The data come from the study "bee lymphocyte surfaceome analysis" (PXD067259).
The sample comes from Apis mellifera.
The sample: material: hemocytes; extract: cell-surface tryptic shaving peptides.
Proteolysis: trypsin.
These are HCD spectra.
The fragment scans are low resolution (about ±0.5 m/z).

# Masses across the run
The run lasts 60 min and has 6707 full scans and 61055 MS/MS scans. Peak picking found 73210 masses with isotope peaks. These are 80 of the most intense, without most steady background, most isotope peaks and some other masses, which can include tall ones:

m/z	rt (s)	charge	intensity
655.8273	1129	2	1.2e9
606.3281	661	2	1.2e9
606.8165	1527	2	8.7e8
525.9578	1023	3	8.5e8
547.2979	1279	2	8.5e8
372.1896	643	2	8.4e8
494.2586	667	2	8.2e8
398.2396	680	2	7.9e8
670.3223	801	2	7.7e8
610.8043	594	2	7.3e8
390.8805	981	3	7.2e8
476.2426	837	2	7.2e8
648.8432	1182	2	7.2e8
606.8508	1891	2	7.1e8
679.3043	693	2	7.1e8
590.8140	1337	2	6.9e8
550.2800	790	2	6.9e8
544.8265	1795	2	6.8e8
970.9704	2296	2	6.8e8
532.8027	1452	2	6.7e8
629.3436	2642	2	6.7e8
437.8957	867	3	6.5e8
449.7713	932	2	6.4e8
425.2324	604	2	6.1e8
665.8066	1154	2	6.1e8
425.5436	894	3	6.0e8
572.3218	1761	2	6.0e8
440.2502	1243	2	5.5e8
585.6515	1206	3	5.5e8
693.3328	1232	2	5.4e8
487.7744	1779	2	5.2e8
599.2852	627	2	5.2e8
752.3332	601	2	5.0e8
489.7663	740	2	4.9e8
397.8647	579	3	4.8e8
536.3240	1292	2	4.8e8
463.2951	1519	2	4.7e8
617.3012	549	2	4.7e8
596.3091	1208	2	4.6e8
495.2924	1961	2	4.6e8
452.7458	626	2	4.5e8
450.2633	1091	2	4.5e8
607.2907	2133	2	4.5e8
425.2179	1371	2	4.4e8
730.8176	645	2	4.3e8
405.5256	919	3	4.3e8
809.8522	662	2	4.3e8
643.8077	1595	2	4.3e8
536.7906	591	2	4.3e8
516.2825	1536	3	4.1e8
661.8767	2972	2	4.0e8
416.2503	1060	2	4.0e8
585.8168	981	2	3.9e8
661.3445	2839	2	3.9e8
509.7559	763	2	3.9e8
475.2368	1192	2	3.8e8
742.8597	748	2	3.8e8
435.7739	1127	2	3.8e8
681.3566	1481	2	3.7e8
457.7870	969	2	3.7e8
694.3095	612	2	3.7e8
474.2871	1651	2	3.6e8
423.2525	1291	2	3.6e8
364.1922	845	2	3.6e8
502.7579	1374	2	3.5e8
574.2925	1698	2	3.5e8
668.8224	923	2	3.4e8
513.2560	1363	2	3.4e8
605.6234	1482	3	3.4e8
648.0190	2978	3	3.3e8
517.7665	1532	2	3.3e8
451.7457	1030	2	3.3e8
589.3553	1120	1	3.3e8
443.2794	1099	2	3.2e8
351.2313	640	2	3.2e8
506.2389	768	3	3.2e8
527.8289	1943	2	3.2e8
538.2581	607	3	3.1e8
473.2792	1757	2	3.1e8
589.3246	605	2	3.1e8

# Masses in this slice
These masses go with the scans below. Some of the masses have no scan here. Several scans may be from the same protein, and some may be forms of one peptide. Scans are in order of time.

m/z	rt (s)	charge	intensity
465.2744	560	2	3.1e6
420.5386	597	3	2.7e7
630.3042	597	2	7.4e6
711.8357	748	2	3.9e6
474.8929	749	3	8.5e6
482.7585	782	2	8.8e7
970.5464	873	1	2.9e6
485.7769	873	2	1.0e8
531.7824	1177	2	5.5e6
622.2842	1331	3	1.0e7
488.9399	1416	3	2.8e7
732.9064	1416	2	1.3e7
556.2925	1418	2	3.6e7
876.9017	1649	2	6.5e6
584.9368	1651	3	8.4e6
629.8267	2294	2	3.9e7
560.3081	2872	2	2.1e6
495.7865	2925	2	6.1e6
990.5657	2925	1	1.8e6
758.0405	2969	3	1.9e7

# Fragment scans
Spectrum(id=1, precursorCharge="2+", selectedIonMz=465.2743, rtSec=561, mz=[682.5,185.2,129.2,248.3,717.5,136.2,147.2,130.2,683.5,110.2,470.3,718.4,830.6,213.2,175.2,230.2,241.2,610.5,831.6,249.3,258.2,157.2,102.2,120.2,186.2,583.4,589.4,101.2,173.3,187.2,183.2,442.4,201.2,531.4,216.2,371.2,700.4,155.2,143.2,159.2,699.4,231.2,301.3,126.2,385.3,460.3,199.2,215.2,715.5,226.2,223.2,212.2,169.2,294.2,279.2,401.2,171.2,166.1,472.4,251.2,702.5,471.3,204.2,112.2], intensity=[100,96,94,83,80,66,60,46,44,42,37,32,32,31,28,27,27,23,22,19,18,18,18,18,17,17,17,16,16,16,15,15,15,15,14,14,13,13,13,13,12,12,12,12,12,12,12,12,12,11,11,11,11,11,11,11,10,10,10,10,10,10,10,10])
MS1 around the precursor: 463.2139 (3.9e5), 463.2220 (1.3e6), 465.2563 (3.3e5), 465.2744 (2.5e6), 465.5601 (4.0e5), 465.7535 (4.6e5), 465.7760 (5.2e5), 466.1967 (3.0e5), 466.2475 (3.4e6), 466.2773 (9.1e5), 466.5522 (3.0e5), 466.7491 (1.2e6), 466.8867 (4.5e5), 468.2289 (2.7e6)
Peptide: VITRPDTK 98%
Source protein: Hexamerin 70a (Hex70a, A0A8U0WQF3)
Fragment matches: 682.5: b6 | 185.2: a2 | 129.2: y1-H2O | 248.3: y2 | 717.5: y6 | 147.2: y1 | 683.5: b6 isotope | 470.3: b4 | 718.4: y6 isotope | 830.6: y7 | 213.2: b2 | 230.2: y2-H2O | 700.4: y6-NH3 | 699.4: y6-H2O | 460.3: y4 | 471.3: b4 isotope

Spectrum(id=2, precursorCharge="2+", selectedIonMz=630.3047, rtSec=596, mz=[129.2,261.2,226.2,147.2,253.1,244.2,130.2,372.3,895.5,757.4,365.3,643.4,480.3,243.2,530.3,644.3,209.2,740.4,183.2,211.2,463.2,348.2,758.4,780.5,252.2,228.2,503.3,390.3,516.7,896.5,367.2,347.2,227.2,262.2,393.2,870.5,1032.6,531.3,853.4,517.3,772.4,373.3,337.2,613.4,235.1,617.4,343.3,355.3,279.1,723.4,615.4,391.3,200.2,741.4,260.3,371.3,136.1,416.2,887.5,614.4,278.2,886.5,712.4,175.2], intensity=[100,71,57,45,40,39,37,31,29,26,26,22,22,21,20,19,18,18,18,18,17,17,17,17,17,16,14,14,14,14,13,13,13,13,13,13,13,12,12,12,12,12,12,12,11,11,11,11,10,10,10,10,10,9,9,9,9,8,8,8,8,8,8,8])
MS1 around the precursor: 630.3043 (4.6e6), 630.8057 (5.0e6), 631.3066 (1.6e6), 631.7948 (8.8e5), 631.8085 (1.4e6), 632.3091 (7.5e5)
Peptide: LNHDYNLENK 99%
Source protein: Hexamerin 70a (Hex70a, A0A8U0WQF3)
Fragment matches: 129.2: y1-H2O | 261.2: y2 | 147.2: y1 | 244.2: y2-NH3 | 372.3: y3-H2O | 895.5: y7 | 757.4: b6 | 365.3: b3 | 643.4: b5 | 480.3: b4 | 243.2: y2-H2O | 740.4: b6-NH3 | 211.2: b2-NH3 | 463.2: b4-NH3 | 348.2: b3-NH3 | 780.5: y6 | 228.2: b2 | 503.3: y4 | 390.3: y3 | 896.5: y7 isotope | 347.2: b3-H2O | 870.5: b7 | 1032.6: y8 | 853.4: b7-NH3 | 337.2: a3 | 617.4: y5 | 615.4: a5 | 200.2: a2 | 741.4: b6-NH3 isotope | 136.1: Y immonium

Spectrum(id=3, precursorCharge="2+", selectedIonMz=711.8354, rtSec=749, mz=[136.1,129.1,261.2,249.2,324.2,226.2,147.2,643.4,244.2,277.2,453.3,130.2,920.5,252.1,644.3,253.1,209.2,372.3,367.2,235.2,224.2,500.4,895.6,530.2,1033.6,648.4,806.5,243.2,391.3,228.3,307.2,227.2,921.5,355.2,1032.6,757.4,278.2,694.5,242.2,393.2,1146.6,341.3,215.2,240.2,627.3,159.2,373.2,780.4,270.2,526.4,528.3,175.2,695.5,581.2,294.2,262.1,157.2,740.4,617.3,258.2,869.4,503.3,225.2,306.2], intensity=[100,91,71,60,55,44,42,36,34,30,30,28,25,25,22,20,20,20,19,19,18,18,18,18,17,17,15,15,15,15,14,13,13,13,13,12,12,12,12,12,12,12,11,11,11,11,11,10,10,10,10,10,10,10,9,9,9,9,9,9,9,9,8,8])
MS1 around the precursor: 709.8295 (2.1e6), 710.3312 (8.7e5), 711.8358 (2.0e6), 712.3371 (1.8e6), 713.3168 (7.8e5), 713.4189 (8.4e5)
Relative to scan 2, the neutral mass is about 163.06 Da heavier. Shared peaks include that scan's y1, y2, y4, y5, y6, y7 and y8. Moved by the same mass: that scan's b2 to 391.3 (b3 here), b3 to 528.3 (b4 here), b4 to 643.4 (b5 here), b5 to 806.5 (b6 here), b6 to 920.5 (b7 here).
Peptide: YLNHDYNLENK 99%
Source protein: Hexamerin 70a (Hex70a, A0A8U0WQF3)
Fragment matches: 129.1: y1-H2O | 261.2: y2 | 249.2: a2 | 147.2: y1 | 643.4: b5 | 244.2: y2-NH3 | 277.2: b2 | 920.5: b7 | 372.3: y3-H2O | 500.4: a4 | 895.6: y7 | 1033.6: b8 | 806.5: b6 | 243.2: y2-H2O | 391.3: b3 | 921.5: b7 isotope | 1032.6: y8 | 1146.6: y9 | 780.4: y6 | 528.3: b4 | 617.3: y5 | 503.3: y4

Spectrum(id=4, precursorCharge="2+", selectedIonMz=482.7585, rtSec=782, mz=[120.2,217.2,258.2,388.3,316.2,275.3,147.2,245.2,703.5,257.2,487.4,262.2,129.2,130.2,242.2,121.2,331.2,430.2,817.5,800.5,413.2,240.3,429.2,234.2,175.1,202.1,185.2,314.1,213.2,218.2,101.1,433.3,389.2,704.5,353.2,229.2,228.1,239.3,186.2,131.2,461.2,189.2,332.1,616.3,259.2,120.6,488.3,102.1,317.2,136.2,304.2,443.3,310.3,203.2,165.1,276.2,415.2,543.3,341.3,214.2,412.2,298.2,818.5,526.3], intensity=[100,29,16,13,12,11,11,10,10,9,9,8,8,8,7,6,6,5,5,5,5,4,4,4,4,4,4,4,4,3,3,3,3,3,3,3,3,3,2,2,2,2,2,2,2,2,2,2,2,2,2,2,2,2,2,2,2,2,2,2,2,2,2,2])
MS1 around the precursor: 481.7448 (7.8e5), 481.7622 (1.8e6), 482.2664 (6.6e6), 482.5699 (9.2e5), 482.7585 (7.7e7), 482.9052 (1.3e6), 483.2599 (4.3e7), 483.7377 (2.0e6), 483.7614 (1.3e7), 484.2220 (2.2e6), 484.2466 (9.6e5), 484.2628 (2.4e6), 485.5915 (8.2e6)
Peptide: FNSEVLQK 99%
Source protein: Hexamerin 70a (Hex70a, A0A8U0WQF3)
Fragment matches: 258.2: y2-NH3 | 388.3: y3 | 275.3: y2 | 147.2: y1 | 245.2: b2-NH3 | 703.5: y6 | 257.2: y2-H2O | 487.4: y4 | 262.2: b2 | 129.2: y1-H2O | 331.2: b3-H2O | 817.5: y7 | 234.2: a2 | 389.2: y3 isotope | 704.5: y6 isotope | 461.2: b4-NH3 | 488.3: y4 isotope

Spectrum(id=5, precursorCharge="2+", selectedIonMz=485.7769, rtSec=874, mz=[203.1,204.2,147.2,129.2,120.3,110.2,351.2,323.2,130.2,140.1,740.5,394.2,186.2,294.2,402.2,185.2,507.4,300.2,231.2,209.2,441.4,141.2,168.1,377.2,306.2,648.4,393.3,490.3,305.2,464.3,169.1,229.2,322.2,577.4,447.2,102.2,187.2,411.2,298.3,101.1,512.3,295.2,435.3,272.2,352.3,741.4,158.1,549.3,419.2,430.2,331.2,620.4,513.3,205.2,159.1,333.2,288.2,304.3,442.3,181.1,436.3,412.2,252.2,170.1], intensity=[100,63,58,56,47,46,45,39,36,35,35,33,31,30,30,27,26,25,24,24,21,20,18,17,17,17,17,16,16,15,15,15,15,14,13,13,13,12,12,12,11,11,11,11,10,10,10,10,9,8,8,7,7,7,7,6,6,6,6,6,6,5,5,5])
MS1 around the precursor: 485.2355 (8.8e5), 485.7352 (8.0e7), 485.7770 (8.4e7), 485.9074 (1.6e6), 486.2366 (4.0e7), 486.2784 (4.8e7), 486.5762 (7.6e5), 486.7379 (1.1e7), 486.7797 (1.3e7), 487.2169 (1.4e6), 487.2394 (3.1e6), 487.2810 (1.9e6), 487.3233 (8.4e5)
Peptide: ANHALIFGK 99%
Source protein: Hexamerin 70a (Hex70a, A0A8U0WQF3)
Fragment matches: 204.2: y2 | 147.2: y1 | 129.2: y1-H2O | 120.3: F immonium | 110.2: H immonium | 351.2: y3 | 323.2: b3 | 394.2: b4 | 186.2: b2 or y2-H2O | 507.4: b5 | 168.1: b2-H2O | 377.2: b4-NH3 | 306.2: b3-NH3 | 648.4: y6 | 393.3: y7++ | 490.3: b5-NH3 | 305.2: b3-H2O | 464.3: y4 | 577.4: y5 | 352.3: y3 isotope | 158.1: a2 | 620.4: b6 | 333.2: y3-H2O

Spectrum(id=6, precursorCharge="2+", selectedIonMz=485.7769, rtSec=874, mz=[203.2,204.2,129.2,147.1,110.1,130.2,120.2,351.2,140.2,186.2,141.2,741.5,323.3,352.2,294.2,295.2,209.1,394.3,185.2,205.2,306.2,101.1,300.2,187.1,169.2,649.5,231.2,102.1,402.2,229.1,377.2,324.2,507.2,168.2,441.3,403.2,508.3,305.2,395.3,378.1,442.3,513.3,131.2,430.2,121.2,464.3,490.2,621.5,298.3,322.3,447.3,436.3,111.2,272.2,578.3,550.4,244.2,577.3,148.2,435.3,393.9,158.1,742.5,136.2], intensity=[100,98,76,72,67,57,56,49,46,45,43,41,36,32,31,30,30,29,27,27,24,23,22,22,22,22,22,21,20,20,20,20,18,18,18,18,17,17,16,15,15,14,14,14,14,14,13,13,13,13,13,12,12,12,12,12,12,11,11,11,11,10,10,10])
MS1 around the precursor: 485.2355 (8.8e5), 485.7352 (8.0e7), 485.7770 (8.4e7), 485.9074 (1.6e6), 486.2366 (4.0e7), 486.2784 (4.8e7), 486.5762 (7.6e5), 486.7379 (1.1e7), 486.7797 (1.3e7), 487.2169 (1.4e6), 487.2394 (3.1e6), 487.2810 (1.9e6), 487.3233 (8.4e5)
The same precursor as scan 5 and at about the same time. Shared peaks include that scan's b3, b4, b5, y1, y3, y4 and y5.
Peptide: ANHALIFGK 99%
Source protein: Hexamerin 70a (Hex70a, A0A8U0WQF3)
Fragment matches: 129.2: y1-H2O | 147.1: y1 | 110.1: H immonium | 120.2: F immonium | 351.2: y3 | 186.2: b2 | 323.3: b3 | 394.3: b4 | 306.2: b3-NH3 | 169.2: b2-NH3 | 377.2: b4-NH3 | 507.2: b5 | 168.2: b2-H2O | 305.2: b3-H2O | 464.3: y4 | 577.3: y5 | 158.1: a2

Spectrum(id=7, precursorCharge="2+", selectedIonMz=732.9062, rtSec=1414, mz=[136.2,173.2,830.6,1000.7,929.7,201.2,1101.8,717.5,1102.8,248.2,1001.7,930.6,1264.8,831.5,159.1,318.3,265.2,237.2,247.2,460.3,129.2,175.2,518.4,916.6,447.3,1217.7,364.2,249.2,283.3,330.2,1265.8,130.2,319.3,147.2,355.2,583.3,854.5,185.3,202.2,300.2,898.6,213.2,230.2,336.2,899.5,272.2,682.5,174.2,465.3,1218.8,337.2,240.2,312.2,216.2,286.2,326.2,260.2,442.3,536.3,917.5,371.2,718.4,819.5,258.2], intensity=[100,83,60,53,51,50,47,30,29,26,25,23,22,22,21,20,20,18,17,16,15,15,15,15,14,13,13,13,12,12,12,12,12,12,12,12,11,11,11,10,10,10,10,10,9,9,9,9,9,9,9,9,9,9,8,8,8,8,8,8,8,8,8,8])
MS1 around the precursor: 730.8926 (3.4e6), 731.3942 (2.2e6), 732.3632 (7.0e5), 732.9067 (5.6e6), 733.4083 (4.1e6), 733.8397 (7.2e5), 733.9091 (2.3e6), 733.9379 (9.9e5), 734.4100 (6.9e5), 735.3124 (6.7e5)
Compared with scan 1, the neutral mass is about 535.26 Da heavier. Recurring here: that scan's y1, y2, y4, y6 and y7. Moved by the same mass: that scan's b6 to 1217.7 (b11 here).
Peptide: SLYTAVITRPDTK 99%
Source protein: Hexamerin 70a (Hex70a, A0A8U0WQF3)
Fragment matches: 136.2: Y immonium | 173.2: a2 | 830.6: y7 | 1000.7: y9 | 929.7: y8 | 201.2: b2 | 1101.8: y10 | 717.5: y6 | 248.2: y2 | 1001.7: y9 isotope | 930.6: y8 isotope | 1264.8: y11 | 460.3: y4 | 129.2: y1-H2O | 518.4: b5-H2O | 447.3: b4-H2O | 1217.7: b11 | 364.2: b3 | 1265.8: y11 isotope | 147.2: y1 | 465.3: b4 | 1218.8: b11 isotope | 536.3: b5 | 718.4: y6 isotope

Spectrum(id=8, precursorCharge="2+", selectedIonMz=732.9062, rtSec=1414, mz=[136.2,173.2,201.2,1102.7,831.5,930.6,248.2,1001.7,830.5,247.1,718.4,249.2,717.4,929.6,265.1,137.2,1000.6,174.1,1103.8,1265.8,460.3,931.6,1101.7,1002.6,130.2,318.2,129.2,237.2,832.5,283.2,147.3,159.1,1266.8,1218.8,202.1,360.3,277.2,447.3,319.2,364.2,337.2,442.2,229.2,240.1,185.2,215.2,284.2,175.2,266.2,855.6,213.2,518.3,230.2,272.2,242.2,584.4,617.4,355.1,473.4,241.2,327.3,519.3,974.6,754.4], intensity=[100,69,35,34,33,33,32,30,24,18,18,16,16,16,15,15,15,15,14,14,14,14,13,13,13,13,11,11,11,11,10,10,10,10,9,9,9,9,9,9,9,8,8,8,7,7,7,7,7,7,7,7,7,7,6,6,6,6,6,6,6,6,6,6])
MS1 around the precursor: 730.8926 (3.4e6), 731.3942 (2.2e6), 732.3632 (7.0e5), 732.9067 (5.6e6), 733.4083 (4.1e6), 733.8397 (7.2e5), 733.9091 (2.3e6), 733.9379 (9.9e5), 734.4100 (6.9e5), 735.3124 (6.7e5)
The same precursor as scan 7 and at about the same time. Recurring here: that scan's y1, y2, y4, y6, y7, y8, y9 and y10.
Peptide: SLYTAVITRPDTK 99%
Source protein: Hexamerin 70a (Hex70a, A0A8U0WQF3)
Fragment matches: 136.2: Y immonium | 173.2: a2 | 201.2: b2 | 1102.7: b10 | 831.5: b8-H2O | 248.2: y2 | 830.5: y7 | 717.4: y6 | 929.6: y8 | 1000.6: y9 | 1103.8: b10 isotope | 460.3: y4 | 1101.7: y10 | 130.2: y1-NH3 | 129.2: y1-H2O | 832.5: b8-H2O isotope | 147.3: y1 | 447.3: b4-H2O | 364.2: b3 | 442.2: y4-H2O | 518.3: b5-H2O | 617.4: b6-H2O

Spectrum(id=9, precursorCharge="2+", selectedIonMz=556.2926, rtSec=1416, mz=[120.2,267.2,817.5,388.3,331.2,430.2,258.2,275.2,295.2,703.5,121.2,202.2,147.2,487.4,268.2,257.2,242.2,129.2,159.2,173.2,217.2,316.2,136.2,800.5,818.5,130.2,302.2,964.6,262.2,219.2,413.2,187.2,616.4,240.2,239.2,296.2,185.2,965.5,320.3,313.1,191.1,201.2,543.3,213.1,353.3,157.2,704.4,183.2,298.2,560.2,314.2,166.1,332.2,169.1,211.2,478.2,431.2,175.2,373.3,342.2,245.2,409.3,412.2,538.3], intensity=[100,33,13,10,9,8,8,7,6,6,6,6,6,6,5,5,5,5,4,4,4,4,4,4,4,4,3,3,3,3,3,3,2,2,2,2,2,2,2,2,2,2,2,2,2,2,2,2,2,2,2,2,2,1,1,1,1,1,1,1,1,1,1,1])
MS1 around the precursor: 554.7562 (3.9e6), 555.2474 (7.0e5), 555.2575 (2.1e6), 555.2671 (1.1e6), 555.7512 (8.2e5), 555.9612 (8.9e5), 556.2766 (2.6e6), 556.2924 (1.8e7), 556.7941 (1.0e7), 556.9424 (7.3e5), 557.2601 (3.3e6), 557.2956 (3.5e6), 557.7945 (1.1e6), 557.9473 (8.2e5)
Relative to scan 4, the neutral mass is about 147.07 Da heavier. The peaks in common include that scan's y1, y2, y3, y4, y6 and y7.
Peptide: FFNSEVLQK 99%
Source protein: Hexamerin 70a (Hex70a, A0A8U0WQF3)
Fragment matches: 267.2: a2 | 817.5: y7 | 388.3: y3 | 258.2: y2-NH3 | 275.2: y2 | 295.2: b2 | 703.5: y6 | 147.2: y1 | 487.4: y4 | 257.2: y2-H2O | 129.2: y1-H2O | 800.5: y7-NH3 | 818.5: y7 isotope | 964.6: y8 | 616.4: y5 | 965.5: b8 | 704.4: y6 isotope

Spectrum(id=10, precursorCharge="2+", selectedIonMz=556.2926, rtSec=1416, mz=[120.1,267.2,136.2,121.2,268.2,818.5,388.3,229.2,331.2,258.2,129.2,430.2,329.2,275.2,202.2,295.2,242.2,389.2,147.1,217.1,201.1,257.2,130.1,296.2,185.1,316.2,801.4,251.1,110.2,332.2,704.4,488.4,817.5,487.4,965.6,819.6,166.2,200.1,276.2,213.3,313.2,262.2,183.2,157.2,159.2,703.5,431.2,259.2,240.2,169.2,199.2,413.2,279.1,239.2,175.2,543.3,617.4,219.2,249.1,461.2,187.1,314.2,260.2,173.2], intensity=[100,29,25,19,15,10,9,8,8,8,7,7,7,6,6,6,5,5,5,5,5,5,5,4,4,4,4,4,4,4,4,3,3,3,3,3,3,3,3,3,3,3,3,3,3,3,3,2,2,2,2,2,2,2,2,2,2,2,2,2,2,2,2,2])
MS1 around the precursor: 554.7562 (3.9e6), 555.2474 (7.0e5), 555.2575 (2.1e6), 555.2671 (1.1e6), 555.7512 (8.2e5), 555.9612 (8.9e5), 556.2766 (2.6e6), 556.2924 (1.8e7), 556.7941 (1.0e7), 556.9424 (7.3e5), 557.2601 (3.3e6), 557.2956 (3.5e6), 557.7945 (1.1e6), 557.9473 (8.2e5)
The same precursor as scan 9 and at about the same time. Shared peaks include scan 9's b2, b8, y1, y2, y3, y4, y6 and y7.
Peptide: FFNSEVLQK 99%
Source protein: Hexamerin 70a (Hex70a, A0A8U0WQF3)
Fragment matches: 267.2: a2 | 388.3: y3 | 258.2: y2-NH3 | 275.2: y2 | 295.2: b2 | 147.1: y1 | 257.2: y2-H2O | 817.5: y7 | 487.4: y4 | 965.6: b8 | 703.5: y6

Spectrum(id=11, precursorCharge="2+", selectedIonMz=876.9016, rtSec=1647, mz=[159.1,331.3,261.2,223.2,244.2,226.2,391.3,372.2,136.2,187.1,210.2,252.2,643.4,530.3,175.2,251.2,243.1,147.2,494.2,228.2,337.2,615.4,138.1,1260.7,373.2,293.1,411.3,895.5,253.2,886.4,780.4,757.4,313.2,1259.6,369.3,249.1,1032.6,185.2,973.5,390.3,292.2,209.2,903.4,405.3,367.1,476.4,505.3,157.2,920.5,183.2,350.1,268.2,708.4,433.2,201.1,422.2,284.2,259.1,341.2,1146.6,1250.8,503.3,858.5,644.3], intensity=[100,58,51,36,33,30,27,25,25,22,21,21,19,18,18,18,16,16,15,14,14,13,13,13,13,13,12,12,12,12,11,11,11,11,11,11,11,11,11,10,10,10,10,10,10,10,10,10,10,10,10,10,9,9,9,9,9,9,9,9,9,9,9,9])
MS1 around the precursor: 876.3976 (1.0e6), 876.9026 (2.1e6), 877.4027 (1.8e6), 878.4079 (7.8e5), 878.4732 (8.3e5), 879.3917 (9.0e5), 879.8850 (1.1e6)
Relative to scan 3, the neutral mass is about 330.13 Da heavier. The peaks in common include that scan's y1, y2, y4, y6, y7, y8 and y9. Moved by the same mass: that scan's b4 to 858.5 (b7 here), b5 to 973.5 (b8 here).
Peptide: SGWYLNHDYNLENK 99%
Source protein: Hexamerin 70a (Hex70a, A0A8U0WQF3)
Fragment matches: 159.1: W immonium | 331.3: b3 | 261.2: y2 | 244.2: y2-NH3 | 372.2: y3-H2O | 136.2: Y immonium | 243.1: y2-H2O | 147.2: y1 | 494.2: b4 | 895.5: y7 | 780.4: y6 | 313.2: b3-H2O | 1259.6: y10 | 1032.6: y8 | 973.5: b8 | 390.3: y3 | 1146.6: y9 | 503.3: y4 | 858.5: b7

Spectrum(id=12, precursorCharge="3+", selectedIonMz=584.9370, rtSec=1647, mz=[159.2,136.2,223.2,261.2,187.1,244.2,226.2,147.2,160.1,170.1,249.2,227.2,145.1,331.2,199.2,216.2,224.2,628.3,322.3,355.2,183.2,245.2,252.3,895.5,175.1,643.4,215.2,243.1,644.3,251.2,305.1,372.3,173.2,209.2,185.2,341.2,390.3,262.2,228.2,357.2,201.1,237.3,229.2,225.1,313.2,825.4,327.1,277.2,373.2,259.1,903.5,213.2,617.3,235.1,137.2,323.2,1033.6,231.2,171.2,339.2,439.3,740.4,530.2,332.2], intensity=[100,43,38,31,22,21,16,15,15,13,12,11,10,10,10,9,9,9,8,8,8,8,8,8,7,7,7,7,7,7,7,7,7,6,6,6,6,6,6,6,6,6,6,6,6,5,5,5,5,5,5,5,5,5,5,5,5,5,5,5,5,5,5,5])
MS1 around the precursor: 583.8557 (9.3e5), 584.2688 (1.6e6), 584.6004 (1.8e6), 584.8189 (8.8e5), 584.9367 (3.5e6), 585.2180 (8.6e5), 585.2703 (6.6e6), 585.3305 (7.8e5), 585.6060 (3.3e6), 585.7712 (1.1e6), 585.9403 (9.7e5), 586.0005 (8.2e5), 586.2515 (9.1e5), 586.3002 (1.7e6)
Same neutral mass as scan 11, at another charge and at about the same time. The peaks in common include that scan's b3, y1, y2, y3 and y7.
Peptide: SGWYLNHDYNLENK 99%
Source protein: Hexamerin 70a (Hex70a, A0A8U0WQF3)
Fragment matches: 159.2: W immonium | 136.2: Y immonium | 261.2: y2 | 244.2: y2-NH3 | 147.2: y1 | 145.1: b2 | 331.2: b3 | 252.3: y4++ | 895.5: y7 | 372.3: y3-H2O | 390.3: y3 | 313.2: b3-H2O | 617.3: y5

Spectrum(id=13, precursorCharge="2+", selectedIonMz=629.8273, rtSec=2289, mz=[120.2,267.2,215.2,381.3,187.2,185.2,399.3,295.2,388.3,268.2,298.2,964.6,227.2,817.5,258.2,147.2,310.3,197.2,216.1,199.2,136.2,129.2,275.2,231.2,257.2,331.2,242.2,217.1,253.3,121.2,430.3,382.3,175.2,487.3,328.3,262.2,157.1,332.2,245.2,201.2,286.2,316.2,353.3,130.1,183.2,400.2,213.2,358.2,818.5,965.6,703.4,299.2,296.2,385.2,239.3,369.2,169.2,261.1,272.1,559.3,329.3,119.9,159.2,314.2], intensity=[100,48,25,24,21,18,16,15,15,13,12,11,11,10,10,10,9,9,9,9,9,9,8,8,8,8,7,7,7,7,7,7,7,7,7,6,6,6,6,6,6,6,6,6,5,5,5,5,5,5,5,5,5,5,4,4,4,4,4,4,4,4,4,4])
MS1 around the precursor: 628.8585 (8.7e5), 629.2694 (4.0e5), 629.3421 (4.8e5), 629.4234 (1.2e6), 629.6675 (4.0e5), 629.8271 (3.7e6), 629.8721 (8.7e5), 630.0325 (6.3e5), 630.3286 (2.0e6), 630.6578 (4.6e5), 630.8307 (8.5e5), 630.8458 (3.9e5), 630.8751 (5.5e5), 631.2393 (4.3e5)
Compared with scan 9, this peptide measures about 147.07 Da heavier. Shared peaks include scan 9's b2, y1, y2, y3, y4, y6, y7 and y8.
Peptide: FFFNSEVLQK 99%
Source protein: Hexamerin 70a (Hex70a, A0A8U0WQF3)
Fragment matches: 267.2: a2 | 295.2: b2 | 388.3: y3 | 964.6: y8 | 817.5: y7 | 258.2: y2-NH3 | 147.2: y1 | 129.2: y1-H2O | 275.2: y2 | 257.2: y2-H2O | 487.3: y4 | 818.5: y7 isotope | 965.6: y8 isotope | 703.4: y6

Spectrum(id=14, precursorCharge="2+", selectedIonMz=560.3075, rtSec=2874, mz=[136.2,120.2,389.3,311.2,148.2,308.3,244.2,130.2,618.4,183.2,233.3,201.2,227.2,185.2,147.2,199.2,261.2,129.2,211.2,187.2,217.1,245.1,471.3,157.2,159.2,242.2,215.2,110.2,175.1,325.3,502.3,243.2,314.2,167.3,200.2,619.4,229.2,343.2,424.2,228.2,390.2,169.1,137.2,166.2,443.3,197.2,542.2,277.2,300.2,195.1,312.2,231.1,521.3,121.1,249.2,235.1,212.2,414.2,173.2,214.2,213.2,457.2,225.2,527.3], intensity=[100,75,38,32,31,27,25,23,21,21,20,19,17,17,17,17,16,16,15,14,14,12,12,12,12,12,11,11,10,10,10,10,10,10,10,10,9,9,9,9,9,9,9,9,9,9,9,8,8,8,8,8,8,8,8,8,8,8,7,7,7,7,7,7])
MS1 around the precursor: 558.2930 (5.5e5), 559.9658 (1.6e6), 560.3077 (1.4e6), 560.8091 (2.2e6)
Peptide: FIQLPPLYE 99%
Source protein: Hexamerin 70a (Hex70a, A0A8U0WQF3)
Fragment matches: 136.2: Y immonium | 389.3: b3 | 311.2: y2 | 148.2: y1 | 618.4: y5 | 233.3: a2 | 261.2: b2 | 502.3: b4 | 619.4: y5 isotope | 424.2: y3 | 390.2: b3 isotope | 521.3: y4

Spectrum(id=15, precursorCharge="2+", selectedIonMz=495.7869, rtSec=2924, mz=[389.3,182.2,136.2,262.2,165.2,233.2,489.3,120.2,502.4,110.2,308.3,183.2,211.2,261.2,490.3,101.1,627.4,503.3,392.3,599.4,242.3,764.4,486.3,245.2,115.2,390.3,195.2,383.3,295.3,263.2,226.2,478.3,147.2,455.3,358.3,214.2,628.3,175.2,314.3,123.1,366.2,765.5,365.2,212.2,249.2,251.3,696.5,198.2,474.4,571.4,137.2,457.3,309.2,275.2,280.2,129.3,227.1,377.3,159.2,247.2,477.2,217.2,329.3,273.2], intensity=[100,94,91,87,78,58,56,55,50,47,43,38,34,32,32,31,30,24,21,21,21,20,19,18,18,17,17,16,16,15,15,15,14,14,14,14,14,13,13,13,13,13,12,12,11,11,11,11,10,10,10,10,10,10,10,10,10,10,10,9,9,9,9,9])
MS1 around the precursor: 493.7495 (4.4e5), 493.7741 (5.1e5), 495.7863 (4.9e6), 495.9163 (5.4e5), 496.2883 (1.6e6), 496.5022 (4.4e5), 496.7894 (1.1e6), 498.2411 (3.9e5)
Against scan 14, the neutral mass is about 129.04 Da lighter. Recurring here: scan 14's b2, b3 and b4. Moved by the same mass: scan 14's y2 to 182.2 (y1 here), y3 to 295.3 (y2 here), y4 to 392.3 (y3 here), y5 to 489.3 (y4 here).
Peptide: FIQLPPLY 99%
Source protein: Hexamerin 70a (Hex70a, A0A8U0WQF3)
Fragment matches: 389.3: b3 | 182.2: y1 | 136.2: Y immonium | 233.2: a2 | 489.3: y4 | 502.4: b4 | 261.2: b2 | 392.3: y3 | 599.4: b5 | 390.3: b3 isotope | 295.3: y2 | 696.5: b6

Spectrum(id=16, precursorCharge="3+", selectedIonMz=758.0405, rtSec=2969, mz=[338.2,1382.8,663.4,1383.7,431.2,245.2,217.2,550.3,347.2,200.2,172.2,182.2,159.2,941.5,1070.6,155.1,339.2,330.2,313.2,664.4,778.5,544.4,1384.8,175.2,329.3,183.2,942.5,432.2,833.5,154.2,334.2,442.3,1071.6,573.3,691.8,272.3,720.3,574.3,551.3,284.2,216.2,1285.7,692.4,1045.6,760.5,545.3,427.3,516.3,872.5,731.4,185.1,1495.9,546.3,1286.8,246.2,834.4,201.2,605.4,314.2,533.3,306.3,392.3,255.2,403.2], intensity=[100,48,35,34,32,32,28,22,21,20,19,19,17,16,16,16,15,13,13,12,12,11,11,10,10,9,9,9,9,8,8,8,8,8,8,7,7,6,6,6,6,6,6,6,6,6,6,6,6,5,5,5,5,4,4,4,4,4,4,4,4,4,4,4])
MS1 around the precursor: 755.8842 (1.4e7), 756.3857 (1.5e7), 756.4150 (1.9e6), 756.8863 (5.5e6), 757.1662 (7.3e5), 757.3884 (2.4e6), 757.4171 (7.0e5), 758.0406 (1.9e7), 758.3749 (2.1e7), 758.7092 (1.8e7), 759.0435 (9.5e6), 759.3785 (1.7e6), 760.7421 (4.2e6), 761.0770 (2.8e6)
Peptide: QAFPFWLPSKEYDLPDYR 99%
Source protein: Hexamerin 70a (Hex70a, A0A8U0WQF3)
Fragment matches: 338.2: y2 | 1382.8: y11 | 663.4: y5 | 1383.7: y11 isotope | 550.3: y4 | 347.2: b3 | 200.2: b2 | 172.2: a2 | 182.2: b2-H2O | 159.2: W immonium | 941.5: y7 | 1070.6: y8 | 330.2: b3-NH3 | 664.4: y5 isotope | 778.5: y6 | 175.2: y1 | 329.3: b3-H2O | 942.5: y7 isotope | 1071.6: y8 isotope | 573.3: b5-H2O | 551.3: y4 isotope | 1285.7: y10 | 427.3: b4-NH3 | 872.5: b7-H2O | 1495.9: y12 | 1286.8: y10 isotope | 533.3: y4-NH3

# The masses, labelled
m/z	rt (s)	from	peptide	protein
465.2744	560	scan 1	VITRPDTK	Hex70a
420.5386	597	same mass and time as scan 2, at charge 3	LNHDYNLENK	Hex70a
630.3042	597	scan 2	LNHDYNLENK	Hex70a
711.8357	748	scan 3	YLNHDYNLENK	Hex70a
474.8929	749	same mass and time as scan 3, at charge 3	YLNHDYNLENK	Hex70a
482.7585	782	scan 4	FNSEVLQK	Hex70a
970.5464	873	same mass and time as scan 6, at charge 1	ANHALIFGK	Hex70a
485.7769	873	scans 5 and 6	ANHALIFGK	Hex70a
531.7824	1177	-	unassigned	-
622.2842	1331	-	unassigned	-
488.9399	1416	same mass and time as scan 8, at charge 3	SLYTAVITRPDTK	Hex70a
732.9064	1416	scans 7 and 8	SLYTAVITRPDTK	Hex70a
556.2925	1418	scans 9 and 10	FFNSEVLQK	Hex70a
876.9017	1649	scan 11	SGWYLNHDYNLENK	Hex70a
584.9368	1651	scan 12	SGWYLNHDYNLENK	Hex70a
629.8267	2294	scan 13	FFFNSEVLQK	Hex70a
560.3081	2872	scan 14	FIQLPPLYE	Hex70a
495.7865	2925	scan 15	FIQLPPLY	Hex70a
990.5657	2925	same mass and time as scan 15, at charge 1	FIQLPPLY	Hex70a
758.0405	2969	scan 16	QAFPFWLPSKEYDLPDYR	Hex70a

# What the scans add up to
- Scans 1, 2, 3, 4, 5, 6, 7, 8, 9, 10, 11, 12, 13, 14, 15 and 16: 12 peptides of Hexamerin 70a (Hex70a, A0A8U0WQF3). These scans cover residues 143-164, 169-187, 206-219 and 238-255 of its 684 residues.